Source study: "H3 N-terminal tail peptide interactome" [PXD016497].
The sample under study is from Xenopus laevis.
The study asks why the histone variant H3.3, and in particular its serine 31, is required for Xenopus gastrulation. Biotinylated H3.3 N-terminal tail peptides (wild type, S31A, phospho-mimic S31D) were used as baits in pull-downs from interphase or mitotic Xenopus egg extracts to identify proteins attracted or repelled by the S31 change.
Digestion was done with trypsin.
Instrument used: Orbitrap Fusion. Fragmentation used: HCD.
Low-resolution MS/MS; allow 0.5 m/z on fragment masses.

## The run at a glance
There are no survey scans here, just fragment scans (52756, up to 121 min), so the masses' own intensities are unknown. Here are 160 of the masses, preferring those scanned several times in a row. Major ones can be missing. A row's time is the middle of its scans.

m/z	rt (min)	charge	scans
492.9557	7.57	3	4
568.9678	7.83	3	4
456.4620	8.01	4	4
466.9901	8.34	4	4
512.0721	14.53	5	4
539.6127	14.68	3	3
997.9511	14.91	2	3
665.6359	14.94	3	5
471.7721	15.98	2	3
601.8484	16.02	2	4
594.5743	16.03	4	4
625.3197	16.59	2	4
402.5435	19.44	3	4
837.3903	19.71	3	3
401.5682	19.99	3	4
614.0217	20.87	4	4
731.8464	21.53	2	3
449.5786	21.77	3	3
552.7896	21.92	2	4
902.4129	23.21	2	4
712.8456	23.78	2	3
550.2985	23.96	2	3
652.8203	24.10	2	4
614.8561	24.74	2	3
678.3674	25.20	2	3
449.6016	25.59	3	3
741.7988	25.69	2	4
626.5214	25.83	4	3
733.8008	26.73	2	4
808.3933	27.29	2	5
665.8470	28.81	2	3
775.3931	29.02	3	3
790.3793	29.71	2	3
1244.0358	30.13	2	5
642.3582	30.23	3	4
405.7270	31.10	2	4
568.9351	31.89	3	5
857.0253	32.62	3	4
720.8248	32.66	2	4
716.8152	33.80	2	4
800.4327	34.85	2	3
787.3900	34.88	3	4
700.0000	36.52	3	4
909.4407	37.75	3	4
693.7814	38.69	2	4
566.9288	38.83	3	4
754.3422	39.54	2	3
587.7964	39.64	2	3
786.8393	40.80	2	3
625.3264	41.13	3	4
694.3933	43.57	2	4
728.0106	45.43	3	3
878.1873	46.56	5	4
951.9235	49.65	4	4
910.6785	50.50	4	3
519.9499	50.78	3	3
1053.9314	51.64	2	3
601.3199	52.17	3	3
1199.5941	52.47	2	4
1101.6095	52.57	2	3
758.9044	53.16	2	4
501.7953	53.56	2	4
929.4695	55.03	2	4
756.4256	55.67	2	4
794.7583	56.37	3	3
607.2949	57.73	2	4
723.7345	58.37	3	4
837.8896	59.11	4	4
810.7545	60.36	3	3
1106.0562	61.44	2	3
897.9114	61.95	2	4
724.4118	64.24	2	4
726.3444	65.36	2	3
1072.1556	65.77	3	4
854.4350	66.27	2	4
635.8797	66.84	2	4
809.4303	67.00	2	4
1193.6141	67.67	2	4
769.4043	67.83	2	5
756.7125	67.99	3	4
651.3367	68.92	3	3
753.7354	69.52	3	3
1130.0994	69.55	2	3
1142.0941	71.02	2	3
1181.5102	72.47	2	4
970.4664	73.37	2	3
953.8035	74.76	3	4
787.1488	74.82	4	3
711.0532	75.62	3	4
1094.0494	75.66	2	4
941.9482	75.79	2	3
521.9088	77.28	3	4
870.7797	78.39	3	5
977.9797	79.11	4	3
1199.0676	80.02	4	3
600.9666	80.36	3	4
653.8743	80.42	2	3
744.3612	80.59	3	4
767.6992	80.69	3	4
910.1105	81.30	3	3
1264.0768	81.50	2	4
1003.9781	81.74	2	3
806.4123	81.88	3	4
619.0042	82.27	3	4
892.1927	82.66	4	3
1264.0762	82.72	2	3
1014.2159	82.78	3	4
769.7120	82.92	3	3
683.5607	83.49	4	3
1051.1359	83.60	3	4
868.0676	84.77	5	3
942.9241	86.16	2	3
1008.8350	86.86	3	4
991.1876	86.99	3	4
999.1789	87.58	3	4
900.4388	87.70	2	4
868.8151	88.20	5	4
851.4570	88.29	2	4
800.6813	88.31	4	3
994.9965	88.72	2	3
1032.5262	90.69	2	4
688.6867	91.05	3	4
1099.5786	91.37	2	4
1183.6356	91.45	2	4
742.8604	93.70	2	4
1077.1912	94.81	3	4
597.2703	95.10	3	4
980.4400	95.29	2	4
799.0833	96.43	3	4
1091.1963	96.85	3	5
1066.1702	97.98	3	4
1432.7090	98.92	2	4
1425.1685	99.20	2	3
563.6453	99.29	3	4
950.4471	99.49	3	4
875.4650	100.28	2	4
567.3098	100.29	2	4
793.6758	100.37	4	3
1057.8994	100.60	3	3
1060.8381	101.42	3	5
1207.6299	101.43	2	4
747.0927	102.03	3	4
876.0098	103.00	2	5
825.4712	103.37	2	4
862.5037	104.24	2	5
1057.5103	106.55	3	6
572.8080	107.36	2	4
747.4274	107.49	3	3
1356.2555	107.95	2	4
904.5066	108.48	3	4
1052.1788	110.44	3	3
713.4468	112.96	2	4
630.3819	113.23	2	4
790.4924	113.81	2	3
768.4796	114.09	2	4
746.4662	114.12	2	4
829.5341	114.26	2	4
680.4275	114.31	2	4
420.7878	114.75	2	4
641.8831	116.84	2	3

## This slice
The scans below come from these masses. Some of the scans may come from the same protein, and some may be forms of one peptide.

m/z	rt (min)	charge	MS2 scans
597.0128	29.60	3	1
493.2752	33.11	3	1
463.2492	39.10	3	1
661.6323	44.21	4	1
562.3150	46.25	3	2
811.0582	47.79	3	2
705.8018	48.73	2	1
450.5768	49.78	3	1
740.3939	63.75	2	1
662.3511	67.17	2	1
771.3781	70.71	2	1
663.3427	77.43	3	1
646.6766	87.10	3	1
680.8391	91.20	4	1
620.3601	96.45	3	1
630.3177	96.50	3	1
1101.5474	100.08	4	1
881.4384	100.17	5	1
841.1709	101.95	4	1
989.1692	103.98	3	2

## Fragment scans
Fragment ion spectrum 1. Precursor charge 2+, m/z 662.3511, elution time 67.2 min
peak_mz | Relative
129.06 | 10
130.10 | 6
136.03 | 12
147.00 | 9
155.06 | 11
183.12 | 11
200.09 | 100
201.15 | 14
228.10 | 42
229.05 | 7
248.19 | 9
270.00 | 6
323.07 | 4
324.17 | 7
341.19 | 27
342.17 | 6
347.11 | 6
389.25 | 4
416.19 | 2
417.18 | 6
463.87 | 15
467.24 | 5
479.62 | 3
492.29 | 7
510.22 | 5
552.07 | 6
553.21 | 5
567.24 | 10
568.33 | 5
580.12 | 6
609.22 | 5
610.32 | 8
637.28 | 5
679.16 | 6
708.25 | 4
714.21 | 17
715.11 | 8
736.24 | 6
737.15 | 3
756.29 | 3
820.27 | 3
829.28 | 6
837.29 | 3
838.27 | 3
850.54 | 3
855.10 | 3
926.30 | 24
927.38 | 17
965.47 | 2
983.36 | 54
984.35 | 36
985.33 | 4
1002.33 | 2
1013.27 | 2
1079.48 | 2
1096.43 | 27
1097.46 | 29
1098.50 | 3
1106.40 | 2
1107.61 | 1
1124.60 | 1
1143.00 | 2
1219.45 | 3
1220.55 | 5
Explained peaks: y1 = 147.00 | y2 = 248.19 | y3 = 347.11 | y4 = 510.22 | y5 = 567.24 | y6 = 714.21 | y7 = 829.28 | y8 = 926.30 | y8^2 = 463.87 | y9 = 983.36 | y10 = 1096.43 | b2 = 228.10 | b3 = 341.19 | b6 = 610.32 | y1-H2O = 129.06 | y9-H2O = 965.47 | y10-NH3 = 1079.48 | b3-H2O = 323.07 | b3-NH3 = 324.17 | a2 = 200.09 | a5 = 467.24 | imm. Y = 136.03 | y5 isotope = 568.33 | y6 isotope = 715.11 | y8 isotope = 927.38 | y9 isotope = 984.35
Proposed peptide: NLLGPDFGYVTK
Estimated probability: 0.99
Not ruled out: none found
Protein: protein-arginine deiminase (padi2.S, Q7ZWR3)

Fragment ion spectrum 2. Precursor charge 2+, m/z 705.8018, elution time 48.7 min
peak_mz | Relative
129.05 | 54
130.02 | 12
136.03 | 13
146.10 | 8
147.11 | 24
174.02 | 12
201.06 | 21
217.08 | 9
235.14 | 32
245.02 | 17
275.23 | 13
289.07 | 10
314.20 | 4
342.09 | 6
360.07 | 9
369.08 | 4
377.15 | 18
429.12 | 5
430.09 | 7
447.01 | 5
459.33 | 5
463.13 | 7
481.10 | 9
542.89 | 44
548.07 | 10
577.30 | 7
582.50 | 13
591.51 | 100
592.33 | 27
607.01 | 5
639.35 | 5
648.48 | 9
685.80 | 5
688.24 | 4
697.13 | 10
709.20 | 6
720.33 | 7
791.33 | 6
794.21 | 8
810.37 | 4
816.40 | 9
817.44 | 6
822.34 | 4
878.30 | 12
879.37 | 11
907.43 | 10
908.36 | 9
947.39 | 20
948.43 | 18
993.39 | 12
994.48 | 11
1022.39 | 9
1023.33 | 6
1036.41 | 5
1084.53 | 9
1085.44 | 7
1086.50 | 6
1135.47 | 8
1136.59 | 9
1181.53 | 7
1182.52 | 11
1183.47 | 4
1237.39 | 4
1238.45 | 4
Explained peaks: y1 = 147.11 | y3 = 377.15 | y5 = 591.51 | y6 = 720.33 | y7 = 791.33 | y8 = 878.30 | y9 = 993.39 | y11 = 1237.39 | b1 = 174.02 | b2 = 289.07 | b10 = 1135.47 | y1-H2O = 129.05 | y3-NH3 = 360.07 | a1 = 146.10 | y5 isotope = 592.33 | y11 isotope = 1238.45
Proposed peptide: (ac)-MDEDSAETITEK
Estimated probability: 0.99
Not ruled out: none found
Protein: protein NOXP20 isoform X1 (fam114a1.L, A0A1L8HTP8)

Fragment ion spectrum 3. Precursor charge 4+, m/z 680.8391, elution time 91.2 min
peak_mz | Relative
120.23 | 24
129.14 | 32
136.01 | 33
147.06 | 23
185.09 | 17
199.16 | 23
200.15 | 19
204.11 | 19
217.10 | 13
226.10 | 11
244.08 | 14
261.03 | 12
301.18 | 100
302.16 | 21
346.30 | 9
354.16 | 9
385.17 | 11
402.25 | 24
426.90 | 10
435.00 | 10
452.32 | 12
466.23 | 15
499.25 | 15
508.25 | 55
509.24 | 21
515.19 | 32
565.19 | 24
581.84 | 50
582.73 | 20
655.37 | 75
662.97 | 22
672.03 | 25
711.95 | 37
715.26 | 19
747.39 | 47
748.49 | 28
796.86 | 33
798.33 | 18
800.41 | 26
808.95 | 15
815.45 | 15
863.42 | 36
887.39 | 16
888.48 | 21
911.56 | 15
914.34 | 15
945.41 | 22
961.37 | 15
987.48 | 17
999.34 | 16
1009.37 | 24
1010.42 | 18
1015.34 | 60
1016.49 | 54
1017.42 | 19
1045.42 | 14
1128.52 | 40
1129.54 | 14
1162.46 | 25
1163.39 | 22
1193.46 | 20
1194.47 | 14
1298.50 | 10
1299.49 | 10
Explained peaks: y1 = 147.06 | y2 = 204.11 | y3 = 301.18 | y7 = 800.41 | y11 = 1162.46 | y11^2 = 581.84 | y12^2 = 655.37 | y13^2 = 711.95 | y14^2 = 747.39 | y15^2 = 796.86 | y21^3 = 798.33 | b4 = 466.23 | b7 = 887.39 | b8 = 1015.34 | b8^2 = 508.25 | b9 = 1128.52 | b9^2 = 565.19 | b11 = 1298.50 | y1-H2O = 129.14 | imm. Y = 136.01 | b9 isotope = 1129.54 | y11 isotope = 1163.39 | b11 isotope = 1299.49
Proposed peptide: NITHYEEQLVALFGSSMDLRDPGK
Estimated probability: 0.99
Not ruled out: none found
Protein: cAMP-dependent protein kinase type II-alpha regulatory subunit (XELAEV_18025923mg, A0A974D396)

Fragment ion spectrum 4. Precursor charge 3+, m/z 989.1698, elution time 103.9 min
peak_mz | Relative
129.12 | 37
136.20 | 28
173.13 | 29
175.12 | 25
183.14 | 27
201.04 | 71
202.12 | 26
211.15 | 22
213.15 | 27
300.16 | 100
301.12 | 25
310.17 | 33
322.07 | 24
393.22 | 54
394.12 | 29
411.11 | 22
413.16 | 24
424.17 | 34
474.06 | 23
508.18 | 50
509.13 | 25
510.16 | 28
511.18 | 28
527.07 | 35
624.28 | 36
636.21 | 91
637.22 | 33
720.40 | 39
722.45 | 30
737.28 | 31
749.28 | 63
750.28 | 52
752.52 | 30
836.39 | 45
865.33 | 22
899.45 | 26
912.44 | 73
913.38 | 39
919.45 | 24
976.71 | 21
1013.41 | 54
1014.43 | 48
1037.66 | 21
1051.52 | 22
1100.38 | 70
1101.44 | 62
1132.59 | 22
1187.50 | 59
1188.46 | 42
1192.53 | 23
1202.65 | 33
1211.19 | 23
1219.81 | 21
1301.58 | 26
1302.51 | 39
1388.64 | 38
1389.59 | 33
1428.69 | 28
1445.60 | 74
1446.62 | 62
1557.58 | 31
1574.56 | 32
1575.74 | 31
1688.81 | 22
Explained peaks: y1 = 175.12 | y2 = 322.07 | y3 = 393.22 | y4 = 508.18 | y5 = 636.21 | y6 = 749.28 | y7 = 912.44 | y8 = 1013.41 | y9 = 1100.38 | y10 = 1187.50 | y11 = 1301.58 | y12 = 1388.64 | y13 = 1445.60 | y14 = 1574.56 | b2 = 201.04 | b3 = 300.16 | b4 = 413.16 | b6 = 624.28 | b7 = 737.28 | b8 = 836.39 | b19^2 = 976.71 | y16-H2O^2 = 899.45 | y22-H2O^2 = 1211.19 | b5-NH3 = 510.16 | b11-H2O = 1132.59 | a2 = 173.13 | imm. Y = 136.20 | y5 isotope = 637.22 | y7 isotope = 913.38 | y9 isotope = 1101.44 | y10 isotope = 1188.46 | y12 isotope = 1389.59 | y13 isotope = 1446.62 | y14 isotope = 1575.74
Proposed peptide: AEVLNPLVNSIQLEGSNSSTYIQDAFR
Estimated probability: 0.99
Not ruled out: none found
Protein: protein NOXP20 isoform X1 (fam114a1.L, A0A1L8HTP8)

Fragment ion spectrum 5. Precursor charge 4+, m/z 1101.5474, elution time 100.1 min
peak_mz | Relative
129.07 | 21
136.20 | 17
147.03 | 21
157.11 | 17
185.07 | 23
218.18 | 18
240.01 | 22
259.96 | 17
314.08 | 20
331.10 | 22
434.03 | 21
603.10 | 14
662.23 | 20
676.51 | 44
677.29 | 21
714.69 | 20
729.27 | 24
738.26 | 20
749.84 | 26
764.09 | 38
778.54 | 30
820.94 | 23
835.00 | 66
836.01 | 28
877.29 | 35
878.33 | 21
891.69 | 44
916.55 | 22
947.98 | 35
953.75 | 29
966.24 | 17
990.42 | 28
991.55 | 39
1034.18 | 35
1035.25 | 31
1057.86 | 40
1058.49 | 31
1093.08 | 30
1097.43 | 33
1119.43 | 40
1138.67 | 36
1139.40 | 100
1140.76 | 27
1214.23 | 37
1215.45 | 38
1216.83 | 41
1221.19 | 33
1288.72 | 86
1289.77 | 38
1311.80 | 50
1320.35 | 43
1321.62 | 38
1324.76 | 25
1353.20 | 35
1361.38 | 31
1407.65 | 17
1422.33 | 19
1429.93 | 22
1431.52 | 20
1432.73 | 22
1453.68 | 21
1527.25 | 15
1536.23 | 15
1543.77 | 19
Explained peaks: y1 = 147.03 | y2 = 218.18 | y4 = 434.03 | y7 = 764.09 | y8 = 877.29 | y9 = 990.42 | y10 = 1119.43 | y13 = 1432.73 | y23^2 = 1311.80 | y26^2 = 1453.68 | y27^2 = 1527.25 | b2 = 185.07 | b3 = 314.08 | b12^2 = 676.51 | b13^2 = 749.84 | b14^2 = 778.54 | b15^2 = 835.00 | b16^2 = 891.69 | b24^2 = 1361.38 | b25^2 = 1429.93 | b30^3 = 1138.67 | b36^3 = 1353.20 | y1-H2O = 129.07 | a2 = 157.11 | a7 = 729.27 | b27^3 or y19^2 = 1034.18 | b11 or b32^3 = 1214.23 | y8 isotope = 878.33
Proposed peptide: LAEQVTDERTAHFGLLFDEYQGLSHLEALEILSNESEAK
Estimated probability: 0.99
Not ruled out: none found
Protein: protein NOXP20 isoform X1 (fam114a1.L, A0A1L8HTP8)

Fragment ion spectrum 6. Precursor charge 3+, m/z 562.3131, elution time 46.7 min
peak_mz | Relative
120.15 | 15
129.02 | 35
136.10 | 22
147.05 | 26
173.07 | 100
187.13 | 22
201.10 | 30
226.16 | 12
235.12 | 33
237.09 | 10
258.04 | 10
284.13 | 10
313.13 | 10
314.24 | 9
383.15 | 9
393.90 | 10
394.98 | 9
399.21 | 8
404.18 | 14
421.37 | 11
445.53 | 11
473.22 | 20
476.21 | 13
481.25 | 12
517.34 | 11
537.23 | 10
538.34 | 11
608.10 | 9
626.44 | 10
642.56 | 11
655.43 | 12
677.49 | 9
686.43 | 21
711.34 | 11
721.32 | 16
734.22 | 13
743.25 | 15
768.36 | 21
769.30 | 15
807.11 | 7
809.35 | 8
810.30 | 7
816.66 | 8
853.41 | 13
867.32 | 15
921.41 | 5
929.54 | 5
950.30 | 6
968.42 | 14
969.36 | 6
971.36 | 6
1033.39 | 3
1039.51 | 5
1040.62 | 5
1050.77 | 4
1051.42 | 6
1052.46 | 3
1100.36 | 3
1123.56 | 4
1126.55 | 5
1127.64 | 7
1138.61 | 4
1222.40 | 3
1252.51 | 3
Explained peaks: y1 = 147.05 | y4 = 404.18 | y5 = 517.34 | y7 = 711.34 | y8 = 768.36 | y9 = 867.32 | y10 = 968.42 | y11 = 1039.51 | y12 = 1126.55 | y15^2 = 686.43 | y16^2 = 743.25 | b2 = 201.10 | y1-H2O = 129.02 | y15-H2O^2 = 677.49 | b4-H2O = 383.15 | a2 = 173.07 | y10 isotope = 969.36
Proposed peptide: SILSSASATVGHGISAVK
Estimated probability: 0.99
Not ruled out: none found
Protein: protein NOXP20 isoform X1 (fam114a1.L, A0A1L8HTP8)

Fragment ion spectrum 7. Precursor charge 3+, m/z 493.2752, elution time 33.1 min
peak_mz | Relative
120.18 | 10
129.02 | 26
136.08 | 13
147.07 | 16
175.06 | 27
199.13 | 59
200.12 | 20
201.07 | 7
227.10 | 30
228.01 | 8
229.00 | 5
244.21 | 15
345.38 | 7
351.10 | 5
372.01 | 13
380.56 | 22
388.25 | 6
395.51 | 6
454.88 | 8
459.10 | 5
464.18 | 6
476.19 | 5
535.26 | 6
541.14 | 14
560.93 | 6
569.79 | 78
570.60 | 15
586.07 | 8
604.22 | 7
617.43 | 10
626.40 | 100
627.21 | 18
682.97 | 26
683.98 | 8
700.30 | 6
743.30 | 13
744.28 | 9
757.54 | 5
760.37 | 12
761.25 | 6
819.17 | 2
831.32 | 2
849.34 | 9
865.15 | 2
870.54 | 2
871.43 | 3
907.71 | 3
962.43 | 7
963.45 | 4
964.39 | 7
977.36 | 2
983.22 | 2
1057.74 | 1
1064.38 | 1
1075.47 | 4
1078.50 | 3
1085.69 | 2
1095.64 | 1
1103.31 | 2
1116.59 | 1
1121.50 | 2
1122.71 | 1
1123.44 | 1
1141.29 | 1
Explained peaks: y1 = 175.06 | y3 = 388.25 | y7 = 760.37 | y10^2 = 541.14 | y11^2 = 569.79 | y12^2 = 626.40 | y13^2 = 682.97 | b2 = 227.10 | y7-NH3 = 743.30 | y11-NH3 = 1121.50 | y12-H2O^2 = 617.43 | b7-H2O = 700.30 | a2 = 199.13 | y7^2 or y11^3 = 380.56 | imm. F = 120.18 | y7 isotope = 761.25
Proposed peptide: ILIGSSFPTSSGRR
Estimated probability: 0.99
Not ruled out: none found
Protein: protein-arginine deiminase (padi2.S, Q7ZWR3)

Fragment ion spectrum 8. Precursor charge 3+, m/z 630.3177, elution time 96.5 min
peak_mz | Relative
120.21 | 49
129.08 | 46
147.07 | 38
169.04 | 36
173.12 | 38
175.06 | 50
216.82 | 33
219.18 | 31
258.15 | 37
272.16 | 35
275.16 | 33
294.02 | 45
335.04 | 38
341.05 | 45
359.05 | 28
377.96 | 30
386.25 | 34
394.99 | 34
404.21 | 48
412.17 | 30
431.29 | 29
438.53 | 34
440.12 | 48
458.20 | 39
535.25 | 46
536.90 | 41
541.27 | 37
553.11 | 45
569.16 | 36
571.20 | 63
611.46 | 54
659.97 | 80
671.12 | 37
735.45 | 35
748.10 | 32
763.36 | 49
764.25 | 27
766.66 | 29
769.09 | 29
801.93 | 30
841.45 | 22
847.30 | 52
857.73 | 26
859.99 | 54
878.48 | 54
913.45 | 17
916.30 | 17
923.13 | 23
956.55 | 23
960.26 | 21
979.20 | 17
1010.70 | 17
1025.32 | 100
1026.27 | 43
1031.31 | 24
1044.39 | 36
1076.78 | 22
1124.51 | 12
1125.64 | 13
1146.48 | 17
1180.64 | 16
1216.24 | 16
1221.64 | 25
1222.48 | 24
Explained peaks: y1 = 147.07 | y2 = 275.16 | y3 = 404.21 | y4 = 535.25 | y6 = 763.36 | y7 = 878.48 | y8 = 1025.32 | y9 = 1124.51 | y10 = 1221.64 | y10^2 = 611.46 | y11^2 = 659.97 | b6 = 571.20 | y1-H2O = 129.08 | a2 = 173.12 | a3 = 272.16 | imm. F = 120.21 | y6 isotope = 764.25 | y8 isotope = 1026.27 | y10 isotope = 1222.48
Proposed peptide: ISVDGVPPVFDDIMEQK
Estimated probability: 0.99
Not ruled out: none found
Protein: Cathepsin D (ctsd.S, Q52KV1)

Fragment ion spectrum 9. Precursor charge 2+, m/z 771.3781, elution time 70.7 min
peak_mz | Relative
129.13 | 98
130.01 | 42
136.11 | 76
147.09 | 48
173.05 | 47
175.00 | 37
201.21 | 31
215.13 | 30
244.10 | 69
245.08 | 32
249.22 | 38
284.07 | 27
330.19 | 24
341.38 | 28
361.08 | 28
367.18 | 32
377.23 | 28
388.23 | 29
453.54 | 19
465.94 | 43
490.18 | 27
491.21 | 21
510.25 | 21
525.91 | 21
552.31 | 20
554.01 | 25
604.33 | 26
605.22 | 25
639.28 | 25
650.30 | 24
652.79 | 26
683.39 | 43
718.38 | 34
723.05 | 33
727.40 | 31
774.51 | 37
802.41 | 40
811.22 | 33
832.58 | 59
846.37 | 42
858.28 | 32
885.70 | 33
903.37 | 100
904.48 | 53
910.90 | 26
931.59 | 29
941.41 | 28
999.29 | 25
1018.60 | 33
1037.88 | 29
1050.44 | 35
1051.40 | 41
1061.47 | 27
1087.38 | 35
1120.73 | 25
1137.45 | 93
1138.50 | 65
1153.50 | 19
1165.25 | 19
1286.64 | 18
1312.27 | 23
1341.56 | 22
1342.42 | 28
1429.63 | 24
Explained peaks: y1 = 175.00 | y4 = 490.18 | y5 = 604.33 | y6 = 718.38 | y8 = 903.37 | y9 = 1050.44 | y9^2 = 525.91 | y10 = 1137.45 | y12 = 1341.56 | b2 = 201.21 | b6 = 639.28 | a2 = 173.05 | a4 = 377.23 | y8 isotope = 904.48 | y10 isotope = 1138.50
Proposed peptide: ISGFSFANNNPFAR
Estimated probability: 0.99
Not ruled out: none found
Protein: Centrosome and spindle pole-associated protein 1 isoform X1 (cspp1.L, A0A8J1L1F0)

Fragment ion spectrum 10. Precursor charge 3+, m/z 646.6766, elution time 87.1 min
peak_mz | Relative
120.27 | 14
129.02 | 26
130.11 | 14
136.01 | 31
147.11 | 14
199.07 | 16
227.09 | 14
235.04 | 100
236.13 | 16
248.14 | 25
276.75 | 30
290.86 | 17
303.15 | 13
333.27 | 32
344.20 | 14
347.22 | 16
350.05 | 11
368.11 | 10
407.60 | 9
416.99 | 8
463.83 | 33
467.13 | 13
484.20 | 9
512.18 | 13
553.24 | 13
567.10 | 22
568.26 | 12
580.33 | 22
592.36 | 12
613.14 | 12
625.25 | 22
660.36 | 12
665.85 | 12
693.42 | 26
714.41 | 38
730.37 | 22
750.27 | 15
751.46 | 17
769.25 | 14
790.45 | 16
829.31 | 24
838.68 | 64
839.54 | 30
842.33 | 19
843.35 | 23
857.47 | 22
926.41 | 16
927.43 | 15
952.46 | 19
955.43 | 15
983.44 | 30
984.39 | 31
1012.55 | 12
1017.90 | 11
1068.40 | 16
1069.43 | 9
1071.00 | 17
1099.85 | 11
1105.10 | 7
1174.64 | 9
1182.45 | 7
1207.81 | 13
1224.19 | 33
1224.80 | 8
Against scan 1, this peptide measures about 614.32 Da heavier. The peaks in common include scan 1's y2, y3, y5, y6, y7, y8, y8^2 and y9. Shifted by that mass: that scan's b2 to 842.33 (b7 here), b3 to 955.43 (b8 here), b6 to 1224.80 (b11 here).
Explained peaks: y1 = 147.11 | y2 = 248.14 | y3 = 347.22 | y5 = 567.10 | y6 = 714.41 | y7 = 829.31 | y8 = 926.41 | y8^2 = 463.83 | y9 = 983.44 | y15^2 = 838.68 | b7 = 842.33 | b8 = 955.43 | b9 = 1012.55 | b11 = 1224.80 | b11^2 = 613.14 | y1-H2O = 129.02 | a2 = 235.04 | imm. Y = 136.01
Proposed peptide: DFPVRNLLGPDFGYVTK
Estimated probability: 0.99
Not ruled out: none found
Protein: protein-arginine deiminase (padi2.S, Q7ZWR3)

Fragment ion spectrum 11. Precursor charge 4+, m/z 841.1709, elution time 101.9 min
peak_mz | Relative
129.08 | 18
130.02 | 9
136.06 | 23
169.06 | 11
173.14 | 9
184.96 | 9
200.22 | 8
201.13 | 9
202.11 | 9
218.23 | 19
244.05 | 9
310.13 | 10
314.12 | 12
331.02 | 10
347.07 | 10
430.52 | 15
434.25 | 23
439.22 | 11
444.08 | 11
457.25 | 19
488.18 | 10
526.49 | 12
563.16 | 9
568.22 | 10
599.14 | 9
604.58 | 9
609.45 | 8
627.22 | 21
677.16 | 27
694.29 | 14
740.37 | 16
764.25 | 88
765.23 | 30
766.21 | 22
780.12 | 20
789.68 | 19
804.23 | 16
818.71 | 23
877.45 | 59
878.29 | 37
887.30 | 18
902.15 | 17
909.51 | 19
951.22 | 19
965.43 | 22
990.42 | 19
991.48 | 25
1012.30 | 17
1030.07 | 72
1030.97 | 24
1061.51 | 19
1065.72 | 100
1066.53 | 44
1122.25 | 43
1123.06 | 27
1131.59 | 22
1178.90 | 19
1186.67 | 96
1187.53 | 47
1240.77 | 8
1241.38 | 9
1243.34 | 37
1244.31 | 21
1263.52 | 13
Compared with scan 5, this peptide measures about 1041.51 Da lighter. Recurring here: that scan's y2, y4, y7, y8 and y9. Shifted by that mass, divided by the ion's charge: that scan's b15^2 to 314.12 (b6^2 here).
Explained peaks: y2 = 218.23 | y3 = 347.07 | y4 = 434.25 | y5 = 563.16 | y6 = 677.16 | y7 = 764.25 | y8 = 877.45 | y9 = 990.42 | b2 = 173.14 | b3 = 310.13 | b4 = 457.25 | b6 = 627.22 | b6^2 = 314.12 | b7 = 740.37 | b8 = 887.30 | b10 = 1131.59 | b17^2 = 965.43 | b18^2 = 1030.07 | b19^2 = 1065.72 | b20^2 = 1122.25 | b21^2 = 1186.67 | b22^2 = 1243.34 | y1-H2O = 129.08 | y2-NH3 = 201.13 | b4-H2O or y8^2 = 439.22 | imm. Y = 136.06 | y7 isotope = 765.23 | y8 isotope = 878.29
Proposed peptide: TAHFGLLFDEYQGLSHLEALEILSNESEAK
Estimated probability: 0.99
Not ruled out: none found
Protein: protein NOXP20 isoform X1 (fam114a1.L, A0A1L8HTP8)

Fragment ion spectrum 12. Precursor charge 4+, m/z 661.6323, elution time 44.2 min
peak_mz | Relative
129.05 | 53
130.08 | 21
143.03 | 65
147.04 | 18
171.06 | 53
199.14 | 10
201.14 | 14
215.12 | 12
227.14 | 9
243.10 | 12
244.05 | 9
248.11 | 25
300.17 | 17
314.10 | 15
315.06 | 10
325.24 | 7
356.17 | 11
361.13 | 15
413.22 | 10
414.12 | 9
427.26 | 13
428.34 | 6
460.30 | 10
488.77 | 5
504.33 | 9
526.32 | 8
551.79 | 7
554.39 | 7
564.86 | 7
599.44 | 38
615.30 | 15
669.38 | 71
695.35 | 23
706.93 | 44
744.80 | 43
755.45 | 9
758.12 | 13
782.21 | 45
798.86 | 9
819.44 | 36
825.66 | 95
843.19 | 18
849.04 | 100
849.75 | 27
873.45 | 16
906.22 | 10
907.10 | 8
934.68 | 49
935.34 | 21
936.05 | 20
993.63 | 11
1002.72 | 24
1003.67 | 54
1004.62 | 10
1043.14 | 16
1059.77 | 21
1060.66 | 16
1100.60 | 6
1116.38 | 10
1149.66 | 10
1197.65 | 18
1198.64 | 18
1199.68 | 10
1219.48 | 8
Explained peaks: y1 = 147.04 | y2 = 248.11 | y3 = 361.13 | y4 = 460.30 | y8 = 873.45 | y10 = 1100.60 | y11 = 1197.65 | y11^2 = 599.44 | y16^2 = 906.22 | y17^2 = 934.68 | y18^3 = 669.38 | y19^2 = 1059.77 | y19^3 = 706.93 | y20^2 = 1116.38 | y20^3 = 744.80 | y21^3 = 782.21 | y23^3 = 849.04 | b2 = 171.06 | b3 = 300.17 | b4 = 413.22 | b5 = 526.32 | b19^2 = 1043.14 | y1-H2O = 129.05 | a2 = 143.03
Proposed peptide: VAELILHGQEVEKPVKDQAVVLTK
Estimated probability: 0.99
Not ruled out: none found
Protein: protein NOXP20 isoform X1 (fam114a1.L, A0A1L8HTP8)

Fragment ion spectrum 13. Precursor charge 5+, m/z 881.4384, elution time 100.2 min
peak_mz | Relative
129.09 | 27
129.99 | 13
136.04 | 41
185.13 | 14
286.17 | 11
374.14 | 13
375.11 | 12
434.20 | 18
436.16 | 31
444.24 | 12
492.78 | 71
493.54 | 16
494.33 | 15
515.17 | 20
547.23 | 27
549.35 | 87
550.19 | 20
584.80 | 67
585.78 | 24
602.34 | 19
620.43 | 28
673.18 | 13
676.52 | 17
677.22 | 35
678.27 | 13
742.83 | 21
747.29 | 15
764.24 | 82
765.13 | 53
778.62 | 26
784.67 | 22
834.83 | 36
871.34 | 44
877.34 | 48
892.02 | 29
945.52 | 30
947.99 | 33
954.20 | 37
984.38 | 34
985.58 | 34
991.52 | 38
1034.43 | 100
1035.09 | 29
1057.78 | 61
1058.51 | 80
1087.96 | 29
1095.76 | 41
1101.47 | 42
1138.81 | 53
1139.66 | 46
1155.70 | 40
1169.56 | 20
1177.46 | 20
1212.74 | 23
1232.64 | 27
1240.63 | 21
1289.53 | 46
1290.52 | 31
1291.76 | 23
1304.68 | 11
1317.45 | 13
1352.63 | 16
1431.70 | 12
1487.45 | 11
Same neutral mass as scan 5, at another charge and at about the same time. Shared peaks include scan 5's b2, b12^2, b14^2, b15^2, b30^3, y4, y7 and y8.
Explained peaks: y4 = 434.20 | y6 = 677.22 | y7 = 764.24 | y8 = 877.34 | b2 = 185.13 | b12^2 = 676.52 | b14^2 = 778.62 | b15^2 = 834.83 | b23^2 = 1317.45 | b26^3 = 991.52 | b29^3 = 1095.76 | b30^3 = 1138.81 | y1-H2O = 129.09 | y7-NH3 = 747.29 | a3 = 286.17 | y19^2 or b27^3 = 1034.43 | y11 or b21^2 = 1232.64 | imm. Y = 136.04 | y6 isotope = 678.27 | y7 isotope = 765.13
Proposed peptide: LAEQVTDERTAHFGLLFDEYQGLSHLEALEILSNESEAK
Estimated probability: 0.90
Not ruled out: none found
Protein: protein NOXP20 isoform X1 (fam114a1.L, A0A1L8HTP8)

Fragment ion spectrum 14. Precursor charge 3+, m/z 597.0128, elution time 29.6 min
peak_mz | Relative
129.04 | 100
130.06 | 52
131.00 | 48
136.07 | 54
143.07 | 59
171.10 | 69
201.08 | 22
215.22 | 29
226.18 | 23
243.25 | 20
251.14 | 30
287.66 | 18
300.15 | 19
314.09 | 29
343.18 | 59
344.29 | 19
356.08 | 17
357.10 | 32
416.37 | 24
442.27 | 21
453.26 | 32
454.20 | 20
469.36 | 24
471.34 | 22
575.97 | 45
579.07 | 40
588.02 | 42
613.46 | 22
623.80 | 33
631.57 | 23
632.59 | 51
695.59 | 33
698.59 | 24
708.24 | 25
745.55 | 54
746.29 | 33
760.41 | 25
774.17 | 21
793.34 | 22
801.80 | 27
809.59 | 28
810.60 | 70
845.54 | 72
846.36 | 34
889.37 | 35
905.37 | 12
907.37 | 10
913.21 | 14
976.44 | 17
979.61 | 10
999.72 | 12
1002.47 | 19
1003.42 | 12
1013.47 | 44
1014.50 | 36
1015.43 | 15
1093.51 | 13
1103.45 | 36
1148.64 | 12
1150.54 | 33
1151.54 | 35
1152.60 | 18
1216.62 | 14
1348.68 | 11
Compared with scan 12, the neutral mass is about 854.48 Da lighter. The peaks in common include scan 12's b2 and b3. Moved by the same mass, divided by the ion's charge: scan 12's y11 to 343.18 (y3 here), y19^2 to 632.59 (y11^2 here).
Explained peaks: y3 = 343.18 | y4 = 471.34 | y9 = 1013.47 | y10 = 1150.54 | y10^2 = 575.97 | y11^2 = 632.59 | y13^2 = 745.55 | y15^2 = 845.54 | b2 = 171.10 | b3 = 300.15 | y1-H2O = 129.04 | y4-H2O = 453.26 | a2 = 143.07 | y9 isotope = 1014.50
Proposed peptide: VAELILHGQEVEKPVK
Estimated probability: 0.99
Not ruled out: none found
Protein: protein NOXP20 isoform X1 (fam114a1.L, A0A1L8HTP8)

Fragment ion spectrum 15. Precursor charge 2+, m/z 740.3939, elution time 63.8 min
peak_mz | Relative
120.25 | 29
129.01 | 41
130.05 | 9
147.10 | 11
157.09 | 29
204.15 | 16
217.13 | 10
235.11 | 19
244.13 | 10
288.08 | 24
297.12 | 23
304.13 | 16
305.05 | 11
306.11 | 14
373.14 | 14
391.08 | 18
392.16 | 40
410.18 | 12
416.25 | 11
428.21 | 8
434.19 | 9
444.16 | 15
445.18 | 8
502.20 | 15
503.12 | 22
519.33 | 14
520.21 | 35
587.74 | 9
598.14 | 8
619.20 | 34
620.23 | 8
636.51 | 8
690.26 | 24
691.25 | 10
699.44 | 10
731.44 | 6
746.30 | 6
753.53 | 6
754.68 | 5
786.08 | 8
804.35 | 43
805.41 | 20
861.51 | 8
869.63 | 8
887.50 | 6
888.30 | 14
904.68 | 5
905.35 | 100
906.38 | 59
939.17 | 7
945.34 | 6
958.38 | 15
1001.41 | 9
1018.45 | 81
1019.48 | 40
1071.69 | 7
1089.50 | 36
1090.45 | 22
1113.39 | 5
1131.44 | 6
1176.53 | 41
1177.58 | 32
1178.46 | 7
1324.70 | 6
Explained peaks: y1 = 147.10 | y2 = 204.15 | y4 = 392.16 | y5 = 520.21 | y6 = 619.20 | y7 = 690.26 | y8 = 804.35 | y9 = 905.35 | y10 = 1018.45 | y11 = 1089.50 | y12 = 1176.53 | b2 = 157.09 | b3 = 304.13 | b4 = 391.08 | b9 = 861.51 | y3-NH3 = 288.08 | y5-H2O = 502.20 | y5-NH3 = 503.12 | y9-H2O = 887.50 | y9-NH3 = 888.30 | y10-NH3 = 1001.41 | b4-H2O = 373.14 | b5-H2O = 444.16 | a2 = 129.01 | a5 = 434.19 | parent-H2O^2 = 731.44 | y6 isotope = 620.23 | y7 isotope = 691.25 | y8 isotope = 805.41 | y9 isotope = 906.38 | y10 isotope = 1019.48 | y11 isotope = 1090.45 | y12 isotope = 1177.58
Proposed peptide: GVFSALTNAVQSTGK
Estimated probability: 0.99
Not ruled out: none found
Protein: protein NOXP20 isoform X1 (fam114a1.L, A0A1L8HTP8)

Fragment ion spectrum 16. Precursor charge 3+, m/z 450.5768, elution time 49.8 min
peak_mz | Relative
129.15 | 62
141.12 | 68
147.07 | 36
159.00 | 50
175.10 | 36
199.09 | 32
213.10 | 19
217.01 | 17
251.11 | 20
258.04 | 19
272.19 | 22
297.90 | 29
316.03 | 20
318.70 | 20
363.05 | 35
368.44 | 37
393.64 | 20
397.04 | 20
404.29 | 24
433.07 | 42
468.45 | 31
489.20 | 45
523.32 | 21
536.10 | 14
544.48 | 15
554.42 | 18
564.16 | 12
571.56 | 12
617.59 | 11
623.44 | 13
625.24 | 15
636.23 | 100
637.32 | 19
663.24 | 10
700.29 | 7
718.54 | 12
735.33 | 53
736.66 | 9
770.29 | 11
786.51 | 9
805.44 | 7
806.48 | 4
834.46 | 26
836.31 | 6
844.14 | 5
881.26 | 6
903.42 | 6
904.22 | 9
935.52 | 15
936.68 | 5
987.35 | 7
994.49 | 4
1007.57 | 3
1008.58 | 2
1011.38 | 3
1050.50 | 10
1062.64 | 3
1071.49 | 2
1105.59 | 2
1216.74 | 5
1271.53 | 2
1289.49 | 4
Explained peaks: y1 = 175.10 | y4 = 489.20 | y5 = 636.23 | y5^2 = 318.70 | y5^3 = 213.10 | y6 = 735.33 | y6^2 = 368.44 | y7 = 834.46 | y8 = 935.52 | y8^2 = 468.45 | y9 = 1050.50 | b3-H2O = 397.04 | a2 = 272.19 | imm. W = 159.00 | y5 isotope = 637.32 | y8 isotope = 936.68
Proposed peptide: LWDTVVFGKER
Estimated probability: 0.99
Not ruled out: none found
Protein: Chromosome transmission fidelity protein 18 homolog (chtf18, Q6NU40)

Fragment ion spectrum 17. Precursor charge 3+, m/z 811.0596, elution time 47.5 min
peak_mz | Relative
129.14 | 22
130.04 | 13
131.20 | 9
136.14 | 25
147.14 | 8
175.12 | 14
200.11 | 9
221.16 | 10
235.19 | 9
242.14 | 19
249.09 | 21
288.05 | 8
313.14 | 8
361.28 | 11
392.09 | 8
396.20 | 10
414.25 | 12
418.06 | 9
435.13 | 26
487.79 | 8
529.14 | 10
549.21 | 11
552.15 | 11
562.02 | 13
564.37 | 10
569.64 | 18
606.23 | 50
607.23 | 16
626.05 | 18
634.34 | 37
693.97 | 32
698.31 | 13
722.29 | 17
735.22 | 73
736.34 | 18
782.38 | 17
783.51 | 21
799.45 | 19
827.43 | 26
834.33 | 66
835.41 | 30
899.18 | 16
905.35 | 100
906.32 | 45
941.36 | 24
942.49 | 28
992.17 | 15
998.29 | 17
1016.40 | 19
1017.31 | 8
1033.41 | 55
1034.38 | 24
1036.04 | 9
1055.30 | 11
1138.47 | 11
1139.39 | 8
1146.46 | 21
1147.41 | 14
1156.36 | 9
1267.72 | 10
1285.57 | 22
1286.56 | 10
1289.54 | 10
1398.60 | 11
Explained peaks: y1 = 175.12 | y3 = 435.13 | y4 = 549.21 | y5 = 606.23 | y6 = 735.22 | y7 = 834.33 | y8 = 905.35 | y9 = 1033.41 | y10 = 1146.46 | b4 = 529.14 | b7 = 827.43 | b8 = 941.36 | b9 = 998.29 | b10 = 1055.30 | b11 = 1156.36 | b12 = 1285.57 | b13 = 1398.60 | b15^2 = 799.45 | y9-NH3 = 1016.40 | b3-H2O = 396.20 | b11-H2O = 1138.47 | b11-H2O^2 = 569.64 | b12-H2O^2 = 634.34 | a2 = 249.09 | b7^2 or b3 = 414.25 | imm. Y = 136.14 | y5 isotope = 607.23 | y6 isotope = 736.34 | y7 isotope = 835.41 | y8 isotope = 906.32 | y9-NH3 isotope = 1017.31 | y9 isotope = 1034.38 | b11-H2O isotope = 1139.39 | y10 isotope = 1147.41 | b12 isotope = 1286.56
Proposed peptide: LYHDANINGGTELQAVEGNPYR
Estimated probability: 0.99
Not ruled out: none found
Protein: Nuclear pore complex protein (nup107.S, A0A8J0UTW4)

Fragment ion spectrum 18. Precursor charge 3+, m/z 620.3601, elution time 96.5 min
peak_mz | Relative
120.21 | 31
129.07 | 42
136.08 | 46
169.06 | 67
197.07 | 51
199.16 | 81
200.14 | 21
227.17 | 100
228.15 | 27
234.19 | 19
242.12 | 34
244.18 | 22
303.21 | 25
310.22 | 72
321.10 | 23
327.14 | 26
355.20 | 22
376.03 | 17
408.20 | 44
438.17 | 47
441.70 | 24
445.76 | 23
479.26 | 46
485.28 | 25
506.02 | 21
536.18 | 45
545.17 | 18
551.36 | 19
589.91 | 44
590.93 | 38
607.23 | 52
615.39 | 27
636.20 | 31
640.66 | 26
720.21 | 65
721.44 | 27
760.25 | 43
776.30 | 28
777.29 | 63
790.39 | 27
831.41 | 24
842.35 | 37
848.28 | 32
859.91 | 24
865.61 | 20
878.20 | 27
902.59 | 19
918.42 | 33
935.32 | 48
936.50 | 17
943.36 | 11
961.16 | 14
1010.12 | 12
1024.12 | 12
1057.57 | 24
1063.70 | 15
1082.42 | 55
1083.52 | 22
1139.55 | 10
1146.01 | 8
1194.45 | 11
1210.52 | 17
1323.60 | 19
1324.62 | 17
Explained peaks: y2 = 234.19 | y3 = 321.10 | y4 = 408.20 | y5 = 479.26 | y6 = 607.23 | y7 = 720.21 | y8 = 848.28 | y9 = 935.32 | y10 = 1082.42 | y11 = 1210.52 | y12 = 1323.60 | y14^2 = 760.25 | b2 = 227.17 | b5 = 536.18 | b7 = 777.29 | b9^2 = 506.02 | b10 = 1139.55 | y1-H2O = 129.07 | a2 = 199.16 | imm. F = 120.21 | y9 isotope = 936.50 | y10 isotope = 1083.52 | y12 isotope = 1324.62
Proposed peptide: LLLPVLQFSQIQASSSK
Estimated probability: 0.99
Not ruled out: none found
Protein: protein NOXP20 isoform X1 (fam114a1.L, A0A1L8HTP8)

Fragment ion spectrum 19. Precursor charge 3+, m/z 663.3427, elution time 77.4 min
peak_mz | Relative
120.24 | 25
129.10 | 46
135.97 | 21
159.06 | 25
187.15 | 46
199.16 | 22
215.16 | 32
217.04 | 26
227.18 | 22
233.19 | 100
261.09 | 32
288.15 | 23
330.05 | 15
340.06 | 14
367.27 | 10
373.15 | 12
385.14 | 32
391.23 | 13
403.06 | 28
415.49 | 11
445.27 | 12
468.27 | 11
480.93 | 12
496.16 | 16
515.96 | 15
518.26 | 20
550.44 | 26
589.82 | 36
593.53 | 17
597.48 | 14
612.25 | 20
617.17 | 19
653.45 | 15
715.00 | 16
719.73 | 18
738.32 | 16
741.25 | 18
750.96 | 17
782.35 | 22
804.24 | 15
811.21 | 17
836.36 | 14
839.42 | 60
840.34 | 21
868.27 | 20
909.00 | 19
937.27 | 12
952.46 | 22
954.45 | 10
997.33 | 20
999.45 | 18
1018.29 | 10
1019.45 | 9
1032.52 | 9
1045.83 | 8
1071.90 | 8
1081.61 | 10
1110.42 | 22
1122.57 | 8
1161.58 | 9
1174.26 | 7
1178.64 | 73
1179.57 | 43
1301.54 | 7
Explained peaks: y3 = 385.14 | y5 = 612.25 | y7 = 782.35 | y8 = 839.42 | y9 = 952.46 | y10 = 1081.61 | y11 = 1178.64 | y11^2 = 589.82 | y13^3 = 480.93 | b2 = 261.09 | b14^2 = 738.32 | y1-H2O = 129.10 | y4-NH3 = 496.16 | y11-NH3 = 1161.58 | b3-H2O = 330.05 | a2 = 233.19 | y8 isotope = 840.34 | y11 isotope = 1179.57
Proposed peptide: LFSAEDFPELGAVVQHTK
Estimated probability: 0.90
Not ruled out: none found
Protein: Uncharacterized protein LOC108710055 (LOC108710055, A0A8J0UEI4)

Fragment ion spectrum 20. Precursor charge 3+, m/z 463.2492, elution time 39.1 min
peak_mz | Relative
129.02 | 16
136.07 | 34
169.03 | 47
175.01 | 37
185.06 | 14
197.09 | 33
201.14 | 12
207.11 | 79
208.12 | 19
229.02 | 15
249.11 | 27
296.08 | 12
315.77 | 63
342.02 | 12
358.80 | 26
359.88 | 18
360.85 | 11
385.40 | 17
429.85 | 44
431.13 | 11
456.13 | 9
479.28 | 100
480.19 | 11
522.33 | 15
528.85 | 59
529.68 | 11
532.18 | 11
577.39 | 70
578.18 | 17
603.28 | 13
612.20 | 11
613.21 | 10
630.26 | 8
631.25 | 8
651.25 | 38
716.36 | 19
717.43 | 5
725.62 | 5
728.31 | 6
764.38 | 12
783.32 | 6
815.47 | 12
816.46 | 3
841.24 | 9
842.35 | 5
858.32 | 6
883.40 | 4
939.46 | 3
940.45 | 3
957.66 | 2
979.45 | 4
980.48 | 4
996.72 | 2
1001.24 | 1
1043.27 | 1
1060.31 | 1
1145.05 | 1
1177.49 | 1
Explained peaks: y1 = 175.01 | y5 = 630.26 | y5^2 = 315.77 | y7 = 858.32 | y7^2 = 429.85 | y8 = 957.66 | y8^2 = 479.28 | y9^2 = 528.85 | y10^2 = 577.39 | y10^3 = 385.40 | y11^2 = 651.25 | b4 = 431.13 | y5-H2O = 612.20 | y6-NH3 = 728.31 | y8-H2O = 939.46 | y8-NH3 = 940.45 | a2 = 207.11
Proposed peptide: SFPVVLDSPRDR
Estimated probability: 0.99
Not ruled out: none found
Protein: protein-arginine deiminase (padi2.S, Q7ZWR3)

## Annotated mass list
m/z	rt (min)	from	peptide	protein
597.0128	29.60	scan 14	VAELILHGQEVEKPVK	fam114a1.L
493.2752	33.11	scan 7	ILIGSSFPTSSGRR	padi2.S
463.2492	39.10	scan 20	SFPVVLDSPRDR	padi2.S
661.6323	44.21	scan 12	VAELILHGQEVEKPVKDQAVVLTK	fam114a1.L
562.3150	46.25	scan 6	SILSSASATVGHGISAVK	fam114a1.L
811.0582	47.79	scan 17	LYHDANINGGTELQAVEGNPYR	nup107.S
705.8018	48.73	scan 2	(ac)-MDEDSAETITEK	fam114a1.L
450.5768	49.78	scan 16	LWDTVVFGKER	chtf18
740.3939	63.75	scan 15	GVFSALTNAVQSTGK	fam114a1.L
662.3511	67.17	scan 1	NLLGPDFGYVTK	padi2.S
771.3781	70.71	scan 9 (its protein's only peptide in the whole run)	ISGFSFANNNPFAR	cspp1.L (rests on one peptide)
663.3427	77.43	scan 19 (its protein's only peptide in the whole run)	LFSAEDFPELGAVVQHTK	Uncharacterized protein LOC108710055 (A0A8J0UEI4) (rests on one peptide)
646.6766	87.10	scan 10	DFPVRNLLGPDFGYVTK	padi2.S
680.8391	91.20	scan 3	NITHYEEQLVALFGSSMDLRDPGK	cAMP-dependent protein kinase type II-alpha regulatory subunit (A0A974D396)
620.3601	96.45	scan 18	LLLPVLQFSQIQASSSK	fam114a1.L
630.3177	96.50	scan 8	ISVDGVPPVFDDIMEQK	ctsd.S
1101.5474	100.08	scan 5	LAEQVTDERTAHFGLLFDEYQGLSHLEALEILSNESEAK	fam114a1.L
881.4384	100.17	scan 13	LAEQVTDERTAHFGLLFDEYQGLSHLEALEILSNESEAK	fam114a1.L
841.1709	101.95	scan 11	TAHFGLLFDEYQGLSHLEALEILSNESEAK	fam114a1.L
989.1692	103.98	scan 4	AEVLNPLVNSIQLEGSNSSTYIQDAFR	fam114a1.L

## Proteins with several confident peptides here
- Scans 1, 7, 10 and 20: 4 peptides of protein-arginine deiminase (padi2.S, Q7ZWR3). These scans cover residues 361-372, 376-392 and 426-439 of its 660 residues.
- Scans 2, 4, 5, 6, 11, 12, 13, 14, 15 and 18: 9 peptides of protein NOXP20 isoform X1 (fam114a1.L, A0A1L8HTP8). These scans cover residues 1-12, 108-125, 174-188, 244-282, 428-451 and 480-523 of its 524 residues.